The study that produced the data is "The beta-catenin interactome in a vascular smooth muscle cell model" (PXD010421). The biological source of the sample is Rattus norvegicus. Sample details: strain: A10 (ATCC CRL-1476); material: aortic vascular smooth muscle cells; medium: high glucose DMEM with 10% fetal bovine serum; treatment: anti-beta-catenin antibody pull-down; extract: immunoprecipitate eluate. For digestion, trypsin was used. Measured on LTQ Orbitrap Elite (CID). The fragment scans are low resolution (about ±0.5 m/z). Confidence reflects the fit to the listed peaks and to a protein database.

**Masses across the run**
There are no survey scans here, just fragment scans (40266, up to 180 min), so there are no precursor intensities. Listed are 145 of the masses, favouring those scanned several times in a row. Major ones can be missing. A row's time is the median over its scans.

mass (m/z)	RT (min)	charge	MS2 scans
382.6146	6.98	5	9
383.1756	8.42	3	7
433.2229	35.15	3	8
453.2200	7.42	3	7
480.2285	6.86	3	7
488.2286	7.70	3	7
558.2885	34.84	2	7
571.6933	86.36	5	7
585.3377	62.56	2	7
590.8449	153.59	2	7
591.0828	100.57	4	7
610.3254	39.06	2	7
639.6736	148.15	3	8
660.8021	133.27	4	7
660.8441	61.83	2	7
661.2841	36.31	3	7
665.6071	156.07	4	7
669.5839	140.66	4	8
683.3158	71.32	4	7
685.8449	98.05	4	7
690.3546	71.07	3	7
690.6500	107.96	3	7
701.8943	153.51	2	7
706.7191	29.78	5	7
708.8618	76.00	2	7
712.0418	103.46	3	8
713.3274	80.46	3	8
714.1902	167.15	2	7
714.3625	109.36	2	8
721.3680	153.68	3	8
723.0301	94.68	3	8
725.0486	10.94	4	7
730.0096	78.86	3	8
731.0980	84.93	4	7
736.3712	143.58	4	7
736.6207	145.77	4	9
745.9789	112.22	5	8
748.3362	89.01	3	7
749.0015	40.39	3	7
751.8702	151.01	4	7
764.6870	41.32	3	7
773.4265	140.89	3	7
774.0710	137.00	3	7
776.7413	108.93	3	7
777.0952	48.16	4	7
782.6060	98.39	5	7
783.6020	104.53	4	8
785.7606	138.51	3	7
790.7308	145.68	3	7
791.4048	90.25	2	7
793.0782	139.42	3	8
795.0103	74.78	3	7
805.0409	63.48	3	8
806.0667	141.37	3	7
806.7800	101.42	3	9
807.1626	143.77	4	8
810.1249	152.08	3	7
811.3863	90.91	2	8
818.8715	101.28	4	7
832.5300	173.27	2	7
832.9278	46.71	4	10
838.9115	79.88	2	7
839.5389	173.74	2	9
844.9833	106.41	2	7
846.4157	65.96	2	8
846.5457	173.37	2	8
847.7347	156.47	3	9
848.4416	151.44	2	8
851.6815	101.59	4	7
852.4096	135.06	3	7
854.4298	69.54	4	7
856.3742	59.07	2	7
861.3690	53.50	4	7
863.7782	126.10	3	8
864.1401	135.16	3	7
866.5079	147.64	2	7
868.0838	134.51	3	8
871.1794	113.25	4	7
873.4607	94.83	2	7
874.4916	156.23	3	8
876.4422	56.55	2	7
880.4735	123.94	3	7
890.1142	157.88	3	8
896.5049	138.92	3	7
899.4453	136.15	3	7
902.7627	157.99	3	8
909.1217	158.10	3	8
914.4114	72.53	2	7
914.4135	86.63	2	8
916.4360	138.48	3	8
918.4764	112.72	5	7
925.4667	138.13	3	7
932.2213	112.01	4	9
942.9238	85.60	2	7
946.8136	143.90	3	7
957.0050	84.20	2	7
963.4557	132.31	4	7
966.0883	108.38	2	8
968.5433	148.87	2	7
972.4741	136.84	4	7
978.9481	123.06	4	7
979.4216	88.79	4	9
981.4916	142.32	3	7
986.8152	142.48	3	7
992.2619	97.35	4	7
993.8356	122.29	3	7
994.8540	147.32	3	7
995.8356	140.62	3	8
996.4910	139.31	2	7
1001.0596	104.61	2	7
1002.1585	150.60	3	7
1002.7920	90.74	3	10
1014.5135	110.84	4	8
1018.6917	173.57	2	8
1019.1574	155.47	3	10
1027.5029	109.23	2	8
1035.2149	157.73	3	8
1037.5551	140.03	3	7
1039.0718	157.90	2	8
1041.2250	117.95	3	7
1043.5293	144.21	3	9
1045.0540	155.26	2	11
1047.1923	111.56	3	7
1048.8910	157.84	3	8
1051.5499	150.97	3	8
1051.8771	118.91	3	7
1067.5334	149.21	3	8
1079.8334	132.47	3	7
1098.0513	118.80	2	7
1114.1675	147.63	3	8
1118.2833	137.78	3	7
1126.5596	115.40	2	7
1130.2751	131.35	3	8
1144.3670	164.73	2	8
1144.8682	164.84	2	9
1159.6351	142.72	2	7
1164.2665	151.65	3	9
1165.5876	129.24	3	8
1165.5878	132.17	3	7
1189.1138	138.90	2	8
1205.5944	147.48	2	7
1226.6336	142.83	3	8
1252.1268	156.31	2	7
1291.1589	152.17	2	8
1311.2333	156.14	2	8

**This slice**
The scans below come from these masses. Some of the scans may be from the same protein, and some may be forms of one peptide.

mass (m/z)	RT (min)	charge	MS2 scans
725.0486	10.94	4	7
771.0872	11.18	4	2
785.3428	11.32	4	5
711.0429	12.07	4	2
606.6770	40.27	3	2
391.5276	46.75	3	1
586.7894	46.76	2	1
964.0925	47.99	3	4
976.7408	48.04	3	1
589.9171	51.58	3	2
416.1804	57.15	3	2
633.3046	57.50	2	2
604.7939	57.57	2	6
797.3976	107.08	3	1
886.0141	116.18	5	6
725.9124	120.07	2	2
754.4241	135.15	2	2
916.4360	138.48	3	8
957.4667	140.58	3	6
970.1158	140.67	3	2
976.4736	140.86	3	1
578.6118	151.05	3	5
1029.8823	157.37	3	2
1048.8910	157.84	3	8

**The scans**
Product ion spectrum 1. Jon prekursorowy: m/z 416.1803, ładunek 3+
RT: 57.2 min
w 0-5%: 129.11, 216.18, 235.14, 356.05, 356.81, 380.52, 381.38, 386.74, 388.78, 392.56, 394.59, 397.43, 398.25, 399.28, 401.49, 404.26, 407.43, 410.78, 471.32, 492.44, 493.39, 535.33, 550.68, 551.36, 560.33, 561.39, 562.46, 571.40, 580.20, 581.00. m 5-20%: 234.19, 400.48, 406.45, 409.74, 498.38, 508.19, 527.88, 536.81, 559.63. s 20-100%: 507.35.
Proposed sequence: unassigned

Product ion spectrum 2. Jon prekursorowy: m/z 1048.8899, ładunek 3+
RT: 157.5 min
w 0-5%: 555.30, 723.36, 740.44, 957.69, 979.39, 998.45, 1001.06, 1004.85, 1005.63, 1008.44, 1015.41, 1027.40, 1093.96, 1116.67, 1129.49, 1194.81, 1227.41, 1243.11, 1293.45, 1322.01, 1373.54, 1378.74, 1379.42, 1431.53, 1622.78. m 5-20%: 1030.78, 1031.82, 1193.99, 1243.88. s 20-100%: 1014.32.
Proposed sequence: GLIDGVVEADLVEALQEFGPISYVVVM(+57.02)PK
Confidence in the match: very low, 25%
Alternative assignments: anything else (medium, 75%)
From: Heterogeneous nuclear ribonucleoprotein L (Hnrnpl, F1LQ48), if the peptide is right
Fragment ions: b6 at 555.30; b20++ at 1027.40; y26++ at 1431.53; b16 at 1622.78

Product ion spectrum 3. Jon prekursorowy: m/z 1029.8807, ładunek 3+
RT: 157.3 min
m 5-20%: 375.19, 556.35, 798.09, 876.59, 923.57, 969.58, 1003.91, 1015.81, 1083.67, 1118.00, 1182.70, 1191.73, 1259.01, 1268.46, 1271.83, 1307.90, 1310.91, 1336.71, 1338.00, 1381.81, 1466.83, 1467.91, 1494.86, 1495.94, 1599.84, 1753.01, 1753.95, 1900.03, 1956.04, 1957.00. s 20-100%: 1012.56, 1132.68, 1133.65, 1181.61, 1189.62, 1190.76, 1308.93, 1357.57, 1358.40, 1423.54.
Proposed sequence: GLIDGVVEADLVEALQEFGPISYVVVMPK
Confidence in the match: fairly high, 90%
From: Heterogeneous nuclear ribonucleoprotein L (Hnrnpl, F1LQ48)
Fragment ions: y3 at 375.19; y5-NH3 at 556.35; b17++ at 876.59; b19-H2O++ or b10 at 969.58; y18++ at 1003.91; b21++ at 1083.67; y20++ or b22-H2O++ at 1118.00; y10 at 1132.68; b12 at 1181.61; b12 13C at 1182.70; y11 at 1189.62; b25++ or y24-H2O++ at 1307.90; y12 at 1336.71; b26++ at 1357.57; b14 at 1381.81; a15 at 1466.83; b15 at 1494.86; b15 13C at 1495.94; b19 at 1956.04; b19 13C at 1957.00

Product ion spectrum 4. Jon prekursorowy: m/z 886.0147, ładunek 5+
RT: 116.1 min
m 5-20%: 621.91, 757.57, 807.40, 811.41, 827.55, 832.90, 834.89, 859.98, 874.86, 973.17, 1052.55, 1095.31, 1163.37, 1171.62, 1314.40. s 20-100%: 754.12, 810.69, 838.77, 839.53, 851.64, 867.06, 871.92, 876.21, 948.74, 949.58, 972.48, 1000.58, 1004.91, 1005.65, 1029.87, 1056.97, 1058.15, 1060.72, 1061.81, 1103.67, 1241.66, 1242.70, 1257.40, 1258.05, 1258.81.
Proposed sequence: QALVEFEDVLGAC(+57.02)NAVNYAADNQIYIAGHPAFVNYSTSQK with a calcium ion in place of two protons (+37.947 Da) (unlocalised)
Confidence in the match: low, 40%
Alternative assignments: anything else (low, 60%)
From: Heterogeneous nuclear ribonucleoprotein L (Hnrnpl, F1LQ48), if the peptide is right
Fragment ions: y14++ at 754.12; y15++ at 810.69; y7 at 827.55; y17++ at 948.74; y11 at 1241.66; y11 13C at 1242.70

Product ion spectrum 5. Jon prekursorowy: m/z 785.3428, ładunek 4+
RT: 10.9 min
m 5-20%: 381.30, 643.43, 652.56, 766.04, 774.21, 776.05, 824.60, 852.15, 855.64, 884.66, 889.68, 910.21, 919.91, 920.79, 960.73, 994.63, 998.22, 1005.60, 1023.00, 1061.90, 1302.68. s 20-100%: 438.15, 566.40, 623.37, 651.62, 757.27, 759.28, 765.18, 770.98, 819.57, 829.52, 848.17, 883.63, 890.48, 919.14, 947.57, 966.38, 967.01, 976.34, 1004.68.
Proposed sequence: none found

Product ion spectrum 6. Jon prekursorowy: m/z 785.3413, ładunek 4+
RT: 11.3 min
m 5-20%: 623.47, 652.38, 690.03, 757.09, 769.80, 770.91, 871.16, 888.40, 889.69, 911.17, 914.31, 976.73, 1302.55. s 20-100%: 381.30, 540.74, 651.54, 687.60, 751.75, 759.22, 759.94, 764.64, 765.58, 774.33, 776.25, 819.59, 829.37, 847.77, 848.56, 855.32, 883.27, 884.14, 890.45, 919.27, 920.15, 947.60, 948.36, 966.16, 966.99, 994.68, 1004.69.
Proposed sequence: no reliable match

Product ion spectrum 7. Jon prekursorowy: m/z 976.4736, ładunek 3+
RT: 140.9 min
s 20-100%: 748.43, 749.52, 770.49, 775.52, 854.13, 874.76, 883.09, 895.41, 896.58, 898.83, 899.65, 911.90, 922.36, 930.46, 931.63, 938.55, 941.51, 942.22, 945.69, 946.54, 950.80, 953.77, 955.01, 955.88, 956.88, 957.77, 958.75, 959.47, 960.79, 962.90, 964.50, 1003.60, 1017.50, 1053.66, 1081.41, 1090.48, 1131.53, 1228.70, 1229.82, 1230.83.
Proposed sequence: (+57.02)-IFTENIVEQPC(+57.02)PDVFWFPIFSER
Confidence in the match: very low, 35%
Alternative assignments: anything else (medium, 65%)
From: Procollagen-lysine,2-oxoglutarate 5-dioxygenase 2 (Plod2, Q811A3), if the peptide is right
Fragment ions: y6 at 748.43; y12++ at 770.49; y7 at 895.41; y7 13C at 896.58; y14++ at 898.83; y15++ at 962.90; b8 at 1003.60; y8 at 1081.41; b17++ at 1090.48; b9 at 1131.53; y9 or b10 at 1228.70

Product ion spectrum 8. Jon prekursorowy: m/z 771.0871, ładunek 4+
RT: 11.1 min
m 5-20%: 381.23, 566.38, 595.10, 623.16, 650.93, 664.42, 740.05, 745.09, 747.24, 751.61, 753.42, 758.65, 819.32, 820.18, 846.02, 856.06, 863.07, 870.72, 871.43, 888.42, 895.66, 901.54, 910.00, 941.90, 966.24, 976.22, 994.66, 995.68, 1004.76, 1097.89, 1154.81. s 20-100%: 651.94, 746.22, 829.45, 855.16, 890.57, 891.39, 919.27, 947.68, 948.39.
Proposed sequence: LKTENAGDQHGGGGGGGSGAAGGGGGENYDDPHK
Confidence in the match: high, 99%
From: Heterogeneous nuclear ribonucleoprotein L (Hnrnpl, F1LQ48)
Fragment ions: y3 at 381.23; y10++ at 566.38; y13++ at 651.94; b19++ at 819.32; b8 at 829.45; b20-H2O++ at 846.02; b20++ at 855.16; b30+++ at 863.07; y7-NH3 or y20-H2O++ at 871.43; y7 at 888.42; b21++ at 890.57; b22-H2O++ at 910.00; b22++ at 919.27; b23++ or y32+++ at 947.68; y23++ at 966.24; b24++ at 976.22; y24++ at 994.66; b25-H2O++ at 995.68; b25++ at 1004.76; b27++ at 1097.89; b28++ at 1154.81

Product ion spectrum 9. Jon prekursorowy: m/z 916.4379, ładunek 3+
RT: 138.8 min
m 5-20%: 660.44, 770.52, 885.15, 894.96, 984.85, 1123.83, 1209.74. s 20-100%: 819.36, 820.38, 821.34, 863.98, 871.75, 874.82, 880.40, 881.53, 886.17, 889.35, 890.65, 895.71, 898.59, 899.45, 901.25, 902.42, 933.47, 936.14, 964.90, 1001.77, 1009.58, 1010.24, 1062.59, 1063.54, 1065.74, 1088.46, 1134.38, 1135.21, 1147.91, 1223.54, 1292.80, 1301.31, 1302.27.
Proposed sequence: FFNAPLEVTEENFFEIC(+57.02)DELGVK
Confidence in the match: fairly high, 90%
From: Heterogeneous nuclear ribonucleoprotein L (Hnrnpl, F1LQ48)
Fragment ions: y6 at 660.44; b7 at 819.36; y7 at 820.38; y7 13C at 821.34; y8 at 933.47; y16++ or b16++ at 964.90; y9 at 1062.59; y9 13C at 1063.54; y19++ at 1134.38; y10 at 1209.74; b20++ at 1223.54; b22++ at 1301.31

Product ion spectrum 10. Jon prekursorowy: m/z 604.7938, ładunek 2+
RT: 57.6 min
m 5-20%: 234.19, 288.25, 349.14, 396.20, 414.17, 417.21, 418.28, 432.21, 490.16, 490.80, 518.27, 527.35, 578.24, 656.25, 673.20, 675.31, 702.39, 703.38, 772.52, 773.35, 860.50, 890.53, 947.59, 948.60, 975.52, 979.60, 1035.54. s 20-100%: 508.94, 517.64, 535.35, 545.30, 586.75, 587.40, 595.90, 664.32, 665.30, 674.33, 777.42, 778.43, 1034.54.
Proposed sequence: SSSGLLEWDSK
Confidence in the match: high, 99%
From: Heterogeneous nuclear ribonucleoprotein L (Hnrnpl, F1LQ48)
Fragment ions: y2 at 234.19; y3 at 349.14; b5-H2O at 414.17; b5 at 432.21; y9-H2O++ at 508.94; y9++ at 517.64; b6-H2O at 527.35; y4 at 535.35; b6 at 545.30; parent-H2O++ at 595.90; b7-H2O at 656.25; y5 at 664.32; y5 13C at 665.30; b7 at 674.33; b7 13C at 675.31; y6 at 777.42; y6 13C at 778.43; b8 at 860.50; y7 at 890.53; y8 at 947.59; y8 13C at 948.60; b9 at 975.52; y9 at 1034.54; y9 13C at 1035.54

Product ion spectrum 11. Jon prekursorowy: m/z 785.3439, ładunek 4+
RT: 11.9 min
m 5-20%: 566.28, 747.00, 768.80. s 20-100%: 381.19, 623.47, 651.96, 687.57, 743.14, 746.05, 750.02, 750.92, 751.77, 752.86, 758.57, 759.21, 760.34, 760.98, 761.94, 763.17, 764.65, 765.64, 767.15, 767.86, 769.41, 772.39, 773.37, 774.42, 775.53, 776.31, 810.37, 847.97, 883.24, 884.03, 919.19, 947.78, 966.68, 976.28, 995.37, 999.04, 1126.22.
Proposed sequence: (+57.02)-LKTENAGDQHGGGGGGGSGAAGGGGGENYDDPHK
Confidence in the match: very low, 30%
Alternative assignments: LKTENAGDQH(+57.02)GGGGGGGSGAAGGGGGENYDDPHK (very low, 5%); anything else (medium, 65%)
Same sequence; the site is what is uncertain.
From: Heterogeneous nuclear ribonucleoprotein L (Hnrnpl, F1LQ48), if the peptide is right
Fragment ions for the leading candidate: y3 at 381.19; y10++ at 566.28; y12++ at 623.47; y13++ at 651.96; y14++ at 687.57; y26+++ or y16++ at 751.77; b18-H2O++ at 810.37; b19++ at 847.97; b20++ at 883.24; b21++ at 919.19; b22++ or y32+++ at 947.78; b23++ at 976.28; b27++ at 1126.22

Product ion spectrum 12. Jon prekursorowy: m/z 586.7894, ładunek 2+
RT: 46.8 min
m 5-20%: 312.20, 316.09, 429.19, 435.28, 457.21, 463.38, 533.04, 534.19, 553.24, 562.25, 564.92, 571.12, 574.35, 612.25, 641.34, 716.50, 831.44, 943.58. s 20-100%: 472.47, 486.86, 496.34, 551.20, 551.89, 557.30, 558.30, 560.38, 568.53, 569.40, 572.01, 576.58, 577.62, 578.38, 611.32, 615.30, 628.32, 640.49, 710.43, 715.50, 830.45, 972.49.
Proposed sequence: AEDFVDALHR
Confidence in the match: high, 99%
From: Far upstream element binding protein 3 (Fubp3, G3V829)
Fragment ions: y2 at 312.20; b3 at 316.09; y7++ at 429.19; a4 at 435.28; y8++ at 486.86; y4 at 496.34; y9++ at 551.20; b5 at 562.25; parent-H2O++ at 577.62; y5 at 611.32; y5 13C at 612.25; y6 at 710.43; y8 at 972.49

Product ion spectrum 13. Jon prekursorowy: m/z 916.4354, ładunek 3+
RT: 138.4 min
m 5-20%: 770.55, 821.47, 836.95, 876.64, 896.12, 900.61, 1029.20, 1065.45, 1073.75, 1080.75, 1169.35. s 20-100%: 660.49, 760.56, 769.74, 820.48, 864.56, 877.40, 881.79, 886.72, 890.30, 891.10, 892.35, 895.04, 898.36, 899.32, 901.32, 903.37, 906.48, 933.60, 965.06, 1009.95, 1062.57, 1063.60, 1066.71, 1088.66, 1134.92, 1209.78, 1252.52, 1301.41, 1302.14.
Same precursor as scan 9 and at about the same time. Recurring here: scan 9's b22++, y6, y7, y8, y9 and y10.
Proposed sequence: FFNAPLEVTEENFFEIC(+57.02)DELGVK
Confidence in the match: fairly high, 90%
From: Heterogeneous nuclear ribonucleoprotein L (Hnrnpl, F1LQ48)
Fragment ions: y6 at 660.49; y7 at 820.48; y7 13C at 821.47; b8-H2O at 900.61; y8 at 933.60; y9 at 1062.57; y9 13C at 1063.60; y19++ at 1134.92; y10 at 1209.78; b22++ at 1301.41

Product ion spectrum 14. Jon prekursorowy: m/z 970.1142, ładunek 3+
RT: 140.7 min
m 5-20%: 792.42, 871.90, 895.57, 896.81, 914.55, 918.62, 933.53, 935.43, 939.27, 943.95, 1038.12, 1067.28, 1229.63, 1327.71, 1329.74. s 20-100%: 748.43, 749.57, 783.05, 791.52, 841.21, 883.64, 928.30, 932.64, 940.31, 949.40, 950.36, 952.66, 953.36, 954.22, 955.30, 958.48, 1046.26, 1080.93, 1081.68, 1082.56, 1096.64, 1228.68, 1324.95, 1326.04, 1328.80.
Proposed sequence: IFTENIVEQPC(+57.02)PDVFWFPIFSER, carrying a calcium ion in place of two protons (+37.947 Da) at an undetermined site
Confidence in the match: low, 40%
Alternative assignments: anything else (low, 60%)
From: Procollagen-lysine,2-oxoglutarate 5-dioxygenase 2 (Plod2, Q811A3), if the peptide is right
Fragment ions: y6 at 748.43; y6 13C at 749.57; b13++ at 791.52; b14++ at 841.21; y7 at 895.57; b15++ at 914.55; b17++ at 1080.93; y9 at 1228.68; y9 13C at 1229.63; y21++ at 1324.95; y10 at 1327.71

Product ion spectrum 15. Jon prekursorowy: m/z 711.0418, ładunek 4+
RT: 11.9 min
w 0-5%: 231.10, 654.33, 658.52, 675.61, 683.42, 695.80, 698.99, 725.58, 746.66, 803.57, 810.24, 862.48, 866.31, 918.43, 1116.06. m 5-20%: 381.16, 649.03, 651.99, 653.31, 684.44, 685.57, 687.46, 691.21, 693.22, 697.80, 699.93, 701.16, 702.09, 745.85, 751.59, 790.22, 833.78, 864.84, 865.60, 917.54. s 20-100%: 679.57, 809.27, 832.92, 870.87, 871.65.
Proposed sequence: TENAGDQHGGGGGGGSGAAGGGGGENYDDPHK as its M+1 isotope
Confidence in the match: low, 55%
Alternative assignments: TEN(+0.98)AGDQHGGGGGGGSGAAGGGGGENYDDPHK (very low, 10%); TENAGDQHGGGGGGGSGAAGGGGGEN(+0.98)YDDPHK (very low, 5%); anything else (very low, 30%)
From: Heterogeneous nuclear ribonucleoprotein L (Hnrnpl, F1LQ48), if the peptide is right
Fragment ions for the leading candidate: b2 at 231.10; y3 at 381.16; y13++ at 651.99; y14++ at 687.46; y16++ at 751.59; y28+++ at 809.27; y29+++ at 832.92; y30+++ at 870.87

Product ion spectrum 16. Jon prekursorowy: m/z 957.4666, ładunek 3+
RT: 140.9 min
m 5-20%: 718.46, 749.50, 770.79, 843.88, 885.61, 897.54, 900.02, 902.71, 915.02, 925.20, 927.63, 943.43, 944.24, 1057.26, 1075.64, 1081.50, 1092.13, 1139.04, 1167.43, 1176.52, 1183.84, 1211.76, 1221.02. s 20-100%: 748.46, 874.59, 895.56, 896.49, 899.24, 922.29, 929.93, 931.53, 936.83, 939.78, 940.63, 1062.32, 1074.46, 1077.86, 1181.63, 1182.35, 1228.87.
Proposed sequence: IFTENIVEQPC(+57.02)PDVFWFPIFSER
Confidence in the match: fairly high, 90%
From: Procollagen-lysine,2-oxoglutarate 5-dioxygenase 2 (Plod2, Q811A3)
Fragment ions: b6 at 718.46; y6 at 748.46; y6 13C at 749.50; y12++ at 770.79; y7 at 895.56; y14++ at 899.24; b17++ at 1062.32; b9 at 1074.46; b9 13C at 1075.64; y8 at 1081.50; b19++ at 1167.43; y9 at 1228.87

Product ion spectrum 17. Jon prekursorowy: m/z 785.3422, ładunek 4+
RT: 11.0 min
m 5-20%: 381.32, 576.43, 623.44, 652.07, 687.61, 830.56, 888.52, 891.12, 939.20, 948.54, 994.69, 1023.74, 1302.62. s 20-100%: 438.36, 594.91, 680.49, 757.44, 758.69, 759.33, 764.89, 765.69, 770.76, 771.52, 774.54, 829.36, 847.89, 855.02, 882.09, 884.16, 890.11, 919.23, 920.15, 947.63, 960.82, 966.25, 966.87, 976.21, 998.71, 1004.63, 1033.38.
Proposed sequence: (+57.02)-LKTENAGDQHGGGGGGGSGAAGGGGGENYDDPHK
Confidence in the match: very low, 30%
Alternative assignments: LKTENAGDQH(+57.02)GGGGGGGSGAAGGGGGENYDDPHK (very low, 5%); anything else (medium, 65%)
Same sequence; the site is what is uncertain.
From: Heterogeneous nuclear ribonucleoprotein L (Hnrnpl, F1LQ48), if the peptide is right
Fragment ions for the leading candidate: y3 at 381.32; b10++ at 576.43; y11++ at 594.91; y12++ at 623.44; y13++ at 652.07; y14++ at 687.61; y6 at 774.54; b19++ at 847.89; b30+++ at 882.09; y7 at 888.52; b21++ at 919.23; b22++ or y32+++ at 947.63; y23++ at 966.25; b23-H2O++ at 966.87; b23++ at 976.21; y24++ at 994.69; b24++ at 1004.63; b25++ at 1033.38; y13 at 1302.62

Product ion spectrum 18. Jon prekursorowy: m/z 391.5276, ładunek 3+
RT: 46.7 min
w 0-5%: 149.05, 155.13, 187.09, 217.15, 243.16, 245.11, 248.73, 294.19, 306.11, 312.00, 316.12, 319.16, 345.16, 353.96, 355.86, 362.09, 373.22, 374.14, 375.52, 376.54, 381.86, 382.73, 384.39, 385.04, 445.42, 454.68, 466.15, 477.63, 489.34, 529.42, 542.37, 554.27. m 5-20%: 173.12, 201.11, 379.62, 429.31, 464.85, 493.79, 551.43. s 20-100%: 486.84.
The same neutral mass as scan 12, at another charge and at about the same time. Shared peaks include scan 12's b3, y7++, y8++ and y9++.
Proposed sequence: AEDFVDALHR
Confidence in the match: high, 99%
From: Far upstream element binding protein 3 (Fubp3, G3V829)
Fragment ions: a2 at 173.12; b2 at 201.11; b3 at 316.12; y6++ at 355.86; y7++ at 429.31; y8++ at 486.84; y9++ at 551.43

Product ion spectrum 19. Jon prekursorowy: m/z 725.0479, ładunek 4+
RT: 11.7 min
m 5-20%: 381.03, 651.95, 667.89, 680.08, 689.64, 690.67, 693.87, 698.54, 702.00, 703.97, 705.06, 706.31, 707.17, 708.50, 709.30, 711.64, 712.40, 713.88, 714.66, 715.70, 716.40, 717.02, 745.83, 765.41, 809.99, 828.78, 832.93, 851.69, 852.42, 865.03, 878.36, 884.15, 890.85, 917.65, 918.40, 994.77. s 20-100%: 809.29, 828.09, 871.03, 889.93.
Proposed sequence: TENAGDQHGGGGGGGSGAAGGGGGENYDDPH(+57.02)K
Confidence in the match: very low, 10%
Alternative assignments: TENAGDQHGGGGGGGSGAAGGGGGE(+57.02)NYDDPHK (very low, 5%); TENAGDQHGGGGGGGSGAAGGGGGENYDD(+57.02)PHK (very low, 5%); TENAGDQHGGGGGGGSGAAGGGGGENYD(+57.02)DPHK (very low, 5%); anything else (medium, 75%)
Same sequence; the site is what is uncertain.
From: Heterogeneous nuclear ribonucleoprotein L (Hnrnpl, F1LQ48), if the peptide is right
Fragment ions for the leading candidate: y12++ at 651.95; y14++ at 715.70; b7 at 716.40; y27+++ at 809.29; y28+++ at 828.09; y18++ or y29+++ at 851.69; b23++ at 884.15; y30+++ at 889.93

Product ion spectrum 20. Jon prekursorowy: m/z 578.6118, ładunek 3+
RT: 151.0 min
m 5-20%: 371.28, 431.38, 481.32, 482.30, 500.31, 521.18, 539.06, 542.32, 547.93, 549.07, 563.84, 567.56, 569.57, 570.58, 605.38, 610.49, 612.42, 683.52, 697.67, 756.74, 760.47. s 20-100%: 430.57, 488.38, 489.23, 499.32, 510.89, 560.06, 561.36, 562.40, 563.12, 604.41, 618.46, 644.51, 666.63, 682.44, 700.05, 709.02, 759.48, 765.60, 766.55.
Proposed sequence: GFLEFVEDFIQVPR, carrying a calcium ion in place of two protons (+37.947 Da) at an undetermined site
Confidence in the match: fairly high, 90%
From: RNA-binding protein FXR1 (Fxr1, Q5XI81)
Fragment ions: y3 at 371.28; y4-H2O at 481.32; b8++ at 488.38; y4 at 499.32; y4 13C at 500.31; y8++ at 521.18; y5 at 612.42; b10++ at 618.46; y10++ at 644.51; b11++ at 682.44; y11++ at 709.02; y6 at 759.48; y6 13C at 760.47; y12++ at 765.60

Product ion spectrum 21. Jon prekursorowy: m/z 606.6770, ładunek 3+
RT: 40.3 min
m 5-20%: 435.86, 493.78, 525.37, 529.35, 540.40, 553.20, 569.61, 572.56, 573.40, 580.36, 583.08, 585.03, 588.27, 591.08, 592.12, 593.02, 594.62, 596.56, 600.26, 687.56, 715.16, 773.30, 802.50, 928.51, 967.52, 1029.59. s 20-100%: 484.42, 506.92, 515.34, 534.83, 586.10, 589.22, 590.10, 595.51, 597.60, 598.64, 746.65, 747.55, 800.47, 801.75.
Proposed sequence: TPQPVSIKPPPSEVVSR
Confidence in the match: fairly high, 90%
From: Protein CASC3 (Casc3, Q8K3X0)
Fragment ions: y8++ at 435.86; y9++ at 484.42; y5 at 589.22; y14++ at 746.65; y7 at 773.30; y9 at 967.52

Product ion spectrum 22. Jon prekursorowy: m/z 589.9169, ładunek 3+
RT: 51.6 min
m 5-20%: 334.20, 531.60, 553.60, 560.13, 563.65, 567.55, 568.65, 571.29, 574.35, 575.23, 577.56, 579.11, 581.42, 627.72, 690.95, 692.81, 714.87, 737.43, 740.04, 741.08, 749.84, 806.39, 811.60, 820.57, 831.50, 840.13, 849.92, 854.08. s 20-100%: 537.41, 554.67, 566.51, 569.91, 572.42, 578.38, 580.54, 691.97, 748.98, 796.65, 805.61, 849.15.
Proposed sequence: unknown

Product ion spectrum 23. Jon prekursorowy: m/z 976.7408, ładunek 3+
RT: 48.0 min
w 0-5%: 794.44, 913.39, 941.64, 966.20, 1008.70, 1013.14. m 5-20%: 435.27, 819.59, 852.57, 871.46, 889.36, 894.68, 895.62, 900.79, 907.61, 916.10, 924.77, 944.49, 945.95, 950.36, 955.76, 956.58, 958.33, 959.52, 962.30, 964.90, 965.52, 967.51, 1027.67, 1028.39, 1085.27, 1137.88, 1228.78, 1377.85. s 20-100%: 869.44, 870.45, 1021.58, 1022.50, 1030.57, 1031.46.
Proposed sequence: NDQDTWDYTNPNLSGQGDPGSNPNKR with a calcium ion in place of two protons (+37.947 Da); the site is not settled
Confidence in the match: low, 40%
Alternative assignments: anything else (low, 60%)
From: Heterogeneous nuclear ribonucleoprotein L (Hnrnpl, F1LQ48), if the peptide is right
Fragment ions: y8++ at 435.27; y16++ or y22+++ at 819.59; y8 at 869.44; y8 13C at 870.45; y24+++ at 900.79; b7 at 913.39; b16++ at 944.49; y9-NH3 at 967.51; y19++ at 1008.70; b18-H2O++ at 1021.58; b18++ at 1030.57; y20++ at 1085.27; y22++ at 1228.78; b25++ at 1377.85

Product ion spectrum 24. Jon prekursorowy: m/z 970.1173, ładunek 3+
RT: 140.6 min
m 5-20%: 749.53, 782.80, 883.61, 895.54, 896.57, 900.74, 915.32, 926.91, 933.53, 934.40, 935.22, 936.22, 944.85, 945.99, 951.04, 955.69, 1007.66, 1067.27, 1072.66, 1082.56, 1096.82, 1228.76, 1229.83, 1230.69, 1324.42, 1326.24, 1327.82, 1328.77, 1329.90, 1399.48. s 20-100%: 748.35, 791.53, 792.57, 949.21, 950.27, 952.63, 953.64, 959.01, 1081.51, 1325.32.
Proposed sequence: IFTENIVEQPC(+57.02)PDVFWFPIFSER with a calcium ion in place of two protons (+37.947 Da); the site is not settled
Confidence in the match: low, 40%
Alternative assignments: anything else (low, 60%)
From: Procollagen-lysine,2-oxoglutarate 5-dioxygenase 2 (Plod2, Q811A3), if the peptide is right
Fragment ions: y6 at 748.35; y6 13C at 749.53; b13++ at 791.53; y7 at 895.54; b16++ at 1007.66; y8 at 1081.51; y8 13C at 1082.56; y9 at 1228.76; y9 13C at 1229.83; y10 at 1327.82

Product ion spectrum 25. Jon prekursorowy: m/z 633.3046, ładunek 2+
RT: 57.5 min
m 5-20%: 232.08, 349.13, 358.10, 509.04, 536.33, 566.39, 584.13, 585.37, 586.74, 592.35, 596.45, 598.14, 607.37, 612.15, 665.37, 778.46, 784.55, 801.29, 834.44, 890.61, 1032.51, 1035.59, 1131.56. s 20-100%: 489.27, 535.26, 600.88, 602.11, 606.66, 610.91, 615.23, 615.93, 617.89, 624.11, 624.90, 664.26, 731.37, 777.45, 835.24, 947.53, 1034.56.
Relative to scan 10, the neutral mass is about 57.02 Da heavier. The peaks in common include that scan's y3, y4, y5, y6, y7, y8 and y9. Moved by the same mass: scan 10's b5 to 489.27, b7 to 731.37, b9 to 1032.51.
Proposed sequence: (+57.02)-SSSGLLEWDSK
Confidence in the match: medium, 65%
Alternative assignments: anything else (very low, 35%)
From: Heterogeneous nuclear ribonucleoprotein L (Hnrnpl, F1LQ48), if the peptide is right
Fragment ions: b2 at 232.08; y3 at 349.13; b4-H2O at 358.10; b5 at 489.27; y4 at 535.26; y4 13C at 536.33; parent-H2O++ at 624.11; y5 at 664.26; y5 13C at 665.37; b7 at 731.37; y6 at 777.45; y6 13C at 778.46; y7 at 890.61; y8 at 947.53; b9 at 1032.51; y9 at 1034.56; y9 13C at 1035.59

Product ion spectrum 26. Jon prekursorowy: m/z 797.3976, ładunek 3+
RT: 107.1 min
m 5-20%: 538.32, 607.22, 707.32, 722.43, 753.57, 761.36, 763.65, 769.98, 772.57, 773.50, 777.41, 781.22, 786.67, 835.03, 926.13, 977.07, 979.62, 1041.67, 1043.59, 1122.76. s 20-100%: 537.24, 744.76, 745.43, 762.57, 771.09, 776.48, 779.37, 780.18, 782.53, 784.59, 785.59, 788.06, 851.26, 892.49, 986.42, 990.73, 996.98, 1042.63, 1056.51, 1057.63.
Proposed sequence: GDHLFALLSSEIQQEDPVTYK
Confidence in the match: fairly high, 90%
From: RNA helicase (Mov10, A6K3P8)
Fragment ions: y5 at 607.22; y6 at 722.43; y13++ at 762.57; b15++ at 835.03; y7 at 851.26; b16++ at 892.49; y8 at 979.62; b18++ at 990.73; b20++ at 1122.76

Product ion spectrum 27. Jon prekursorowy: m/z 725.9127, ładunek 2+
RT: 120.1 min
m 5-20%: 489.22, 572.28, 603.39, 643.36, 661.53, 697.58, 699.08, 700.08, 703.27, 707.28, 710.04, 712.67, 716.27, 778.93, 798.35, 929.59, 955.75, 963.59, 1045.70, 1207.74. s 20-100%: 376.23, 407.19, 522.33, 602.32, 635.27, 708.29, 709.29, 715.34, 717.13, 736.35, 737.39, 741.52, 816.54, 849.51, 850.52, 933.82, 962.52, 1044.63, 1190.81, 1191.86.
Proposed sequence: FLDLLLTLDYPK
Confidence in the match: high, 99%
From: Procollagen-lysine,2-oxoglutarate 5-dioxygenase 2 (Plod2, Q811A3)
Fragment ions: b3 at 376.23; y3 at 407.19; b4 at 489.22; y4 at 522.33; b5 at 602.32; b5 13C at 603.39; y5 at 635.27; b6 at 715.34; b6 13C at 716.27; parent-H2O++ at 717.13; y6 at 736.35; y6 13C at 737.39; b7-H2O at 798.35; b7 at 816.54; y7 at 849.51; y7 13C at 850.52; b8 at 929.59; y8 at 962.52; y8 13C at 963.59; b9 at 1044.63; b9 13C at 1045.70; y10 at 1190.81; y10 13C at 1191.86; b10 at 1207.74

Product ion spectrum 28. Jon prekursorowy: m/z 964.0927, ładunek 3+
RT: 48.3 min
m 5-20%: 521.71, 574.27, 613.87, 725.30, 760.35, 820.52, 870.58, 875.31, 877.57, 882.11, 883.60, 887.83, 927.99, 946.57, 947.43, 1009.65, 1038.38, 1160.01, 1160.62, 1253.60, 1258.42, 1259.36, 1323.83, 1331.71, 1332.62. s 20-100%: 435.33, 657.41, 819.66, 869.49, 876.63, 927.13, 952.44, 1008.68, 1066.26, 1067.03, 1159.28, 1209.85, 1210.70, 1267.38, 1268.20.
Proposed sequence: NDQDTWDYTNPNLSGQGDPGSNPNKR
Confidence in the match: fairly high, 90%
From: Heterogeneous nuclear ribonucleoprotein L (Hnrnpl, F1LQ48)
Fragment ions: y8++ at 435.33; y10++ at 521.71; b5 at 574.27; y12++ at 613.87; y13++ at 657.41; b6 at 760.35; y16++ at 819.66; y8 at 869.49; y8 13C at 870.58; b7 at 875.31; y17++ at 876.63; y24+++ at 887.83; y18++ at 927.13; y19++ at 1008.68; b8 at 1038.38; y20++ at 1066.26; y21++ at 1159.28; y22++ at 1209.85; b10 at 1253.60; y23++ at 1267.38

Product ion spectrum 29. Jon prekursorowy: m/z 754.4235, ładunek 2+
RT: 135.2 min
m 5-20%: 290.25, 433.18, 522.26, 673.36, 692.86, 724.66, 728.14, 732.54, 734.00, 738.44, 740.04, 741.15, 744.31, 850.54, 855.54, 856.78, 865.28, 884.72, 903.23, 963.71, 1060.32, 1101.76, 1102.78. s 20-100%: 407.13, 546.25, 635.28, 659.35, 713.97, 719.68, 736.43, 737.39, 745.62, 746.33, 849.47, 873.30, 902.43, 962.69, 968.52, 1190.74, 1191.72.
Relative to scan 27, this peptide measures about 57.02 Da heavier. Recurring here: scan 27's y3, y4, y5, y6, y7 and y10. Shifted by that mass: scan 27's b3 to 433.18, b4 to 546.25, b5 to 659.35.
Proposed sequence: (+57.02)-FLDLLLTLDYPK
Confidence in the match: medium, 70%
Alternative assignments: anything else (very low, 30%)
From: Procollagen-lysine,2-oxoglutarate 5-dioxygenase 2 (Plod2, Q811A3), if the peptide is right
Fragment ions: a2 at 290.25; y3 at 407.13; b3 at 433.18; y4 at 522.26; b4 at 546.25; y5 at 635.28; b5 at 659.35; y6 at 736.43; parent-H2O++ at 745.62; y7 at 849.47; y7 13C at 850.54; b7-H2O at 855.54; b8-H2O at 968.52; y10 at 1190.74; y10 13C at 1191.72

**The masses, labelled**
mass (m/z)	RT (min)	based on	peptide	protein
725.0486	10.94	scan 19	TENAGDQHGGGGGGGSGAAGGGGGENYDDPH(+57.02)K (only a guess)	Hnrnpl, if the peptide is right
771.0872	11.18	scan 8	LKTENAGDQHGGGGGGGSGAAGGGGGENYDDPHK	Hnrnpl
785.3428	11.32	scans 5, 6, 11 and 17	(+57.02)-LKTENAGDQHGGGGGGGSGAAGGGGGENYDDPHK (only a guess)	Hnrnpl, if the peptide is right
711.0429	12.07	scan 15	TENAGDQHGGGGGGGSGAAGGGGGENYDDPHK as its M+1 isotope (uncertain)	Hnrnpl, if the peptide is right
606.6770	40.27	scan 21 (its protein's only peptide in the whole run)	TPQPVSIKPPPSEVVSR	Casc3 (rests on one peptide)
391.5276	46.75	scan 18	AEDFVDALHR	Fubp3
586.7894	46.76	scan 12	AEDFVDALHR	Fubp3
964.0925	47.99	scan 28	NDQDTWDYTNPNLSGQGDPGSNPNKR	Hnrnpl
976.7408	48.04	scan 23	NDQDTWDYTNPNLSGQGDPGSNPNKR and a calcium ion in place of two protons (+37.947 Da), position not fixed by the fragments (only a guess)	Hnrnpl, if the peptide is right
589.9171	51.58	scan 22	unknown	-
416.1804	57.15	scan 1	unknown	-
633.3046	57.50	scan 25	(+57.02)-SSSGLLEWDSK (uncertain)	Hnrnpl, if the peptide is right
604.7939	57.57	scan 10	SSSGLLEWDSK	Hnrnpl
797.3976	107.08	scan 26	GDHLFALLSSEIQQEDPVTYK	Mov10
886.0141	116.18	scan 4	QALVEFEDVLGAC(+57.02)NAVNYAADNQIYIAGHPAFVNYSTSQK plus a calcium ion in place of two protons (+37.947 Da), site not determined (only a guess)	Hnrnpl, if the peptide is right
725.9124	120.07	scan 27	FLDLLLTLDYPK	Plod2
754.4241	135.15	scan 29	(+57.02)-FLDLLLTLDYPK (uncertain)	Plod2, if the peptide is right
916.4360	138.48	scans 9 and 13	FFNAPLEVTEENFFEIC(+57.02)DELGVK	Hnrnpl
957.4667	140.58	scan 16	IFTENIVEQPC(+57.02)PDVFWFPIFSER	Plod2
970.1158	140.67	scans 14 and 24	IFTENIVEQPC(+57.02)PDVFWFPIFSER with a calcium ion in place of two protons (+37.947 Da) (unlocalised) (only a guess)	Plod2, if the peptide is right
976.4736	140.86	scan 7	(+57.02)-IFTENIVEQPC(+57.02)PDVFWFPIFSER (only a guess)	Plod2, if the peptide is right
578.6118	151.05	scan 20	GFLEFVEDFIQVPR, carrying a calcium ion in place of two protons (+37.947 Da) at an undetermined site	Fxr1
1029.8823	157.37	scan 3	GLIDGVVEADLVEALQEFGPISYVVVMPK	Hnrnpl
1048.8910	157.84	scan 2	GLIDGVVEADLVEALQEFGPISYVVVM(+57.02)PK (only a guess)	Hnrnpl, if the peptide is right

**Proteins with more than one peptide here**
- Scans 3, 8, 9, 10, 13 and 28: 5 peptides of Heterogeneous nuclear ribonucleoprotein L (Hnrnpl, F1LQ48). These scans cover residues 61-94, 105-133, 275-300, 539-561 and 576-586 of its 623 residues. Scans 2, 4, 11, 15, 17, 19, 23 and 25 may belong here too.
- Scans 16 and 27: 2 peptides of Procollagen-lysine,2-oxoglutarate 5-dioxygenase 2 (Plod2, Q811A3). These scans cover residues 314-325 and 552-574 of its 737 residues. Scans 7, 14, 24 and 29 may belong here too.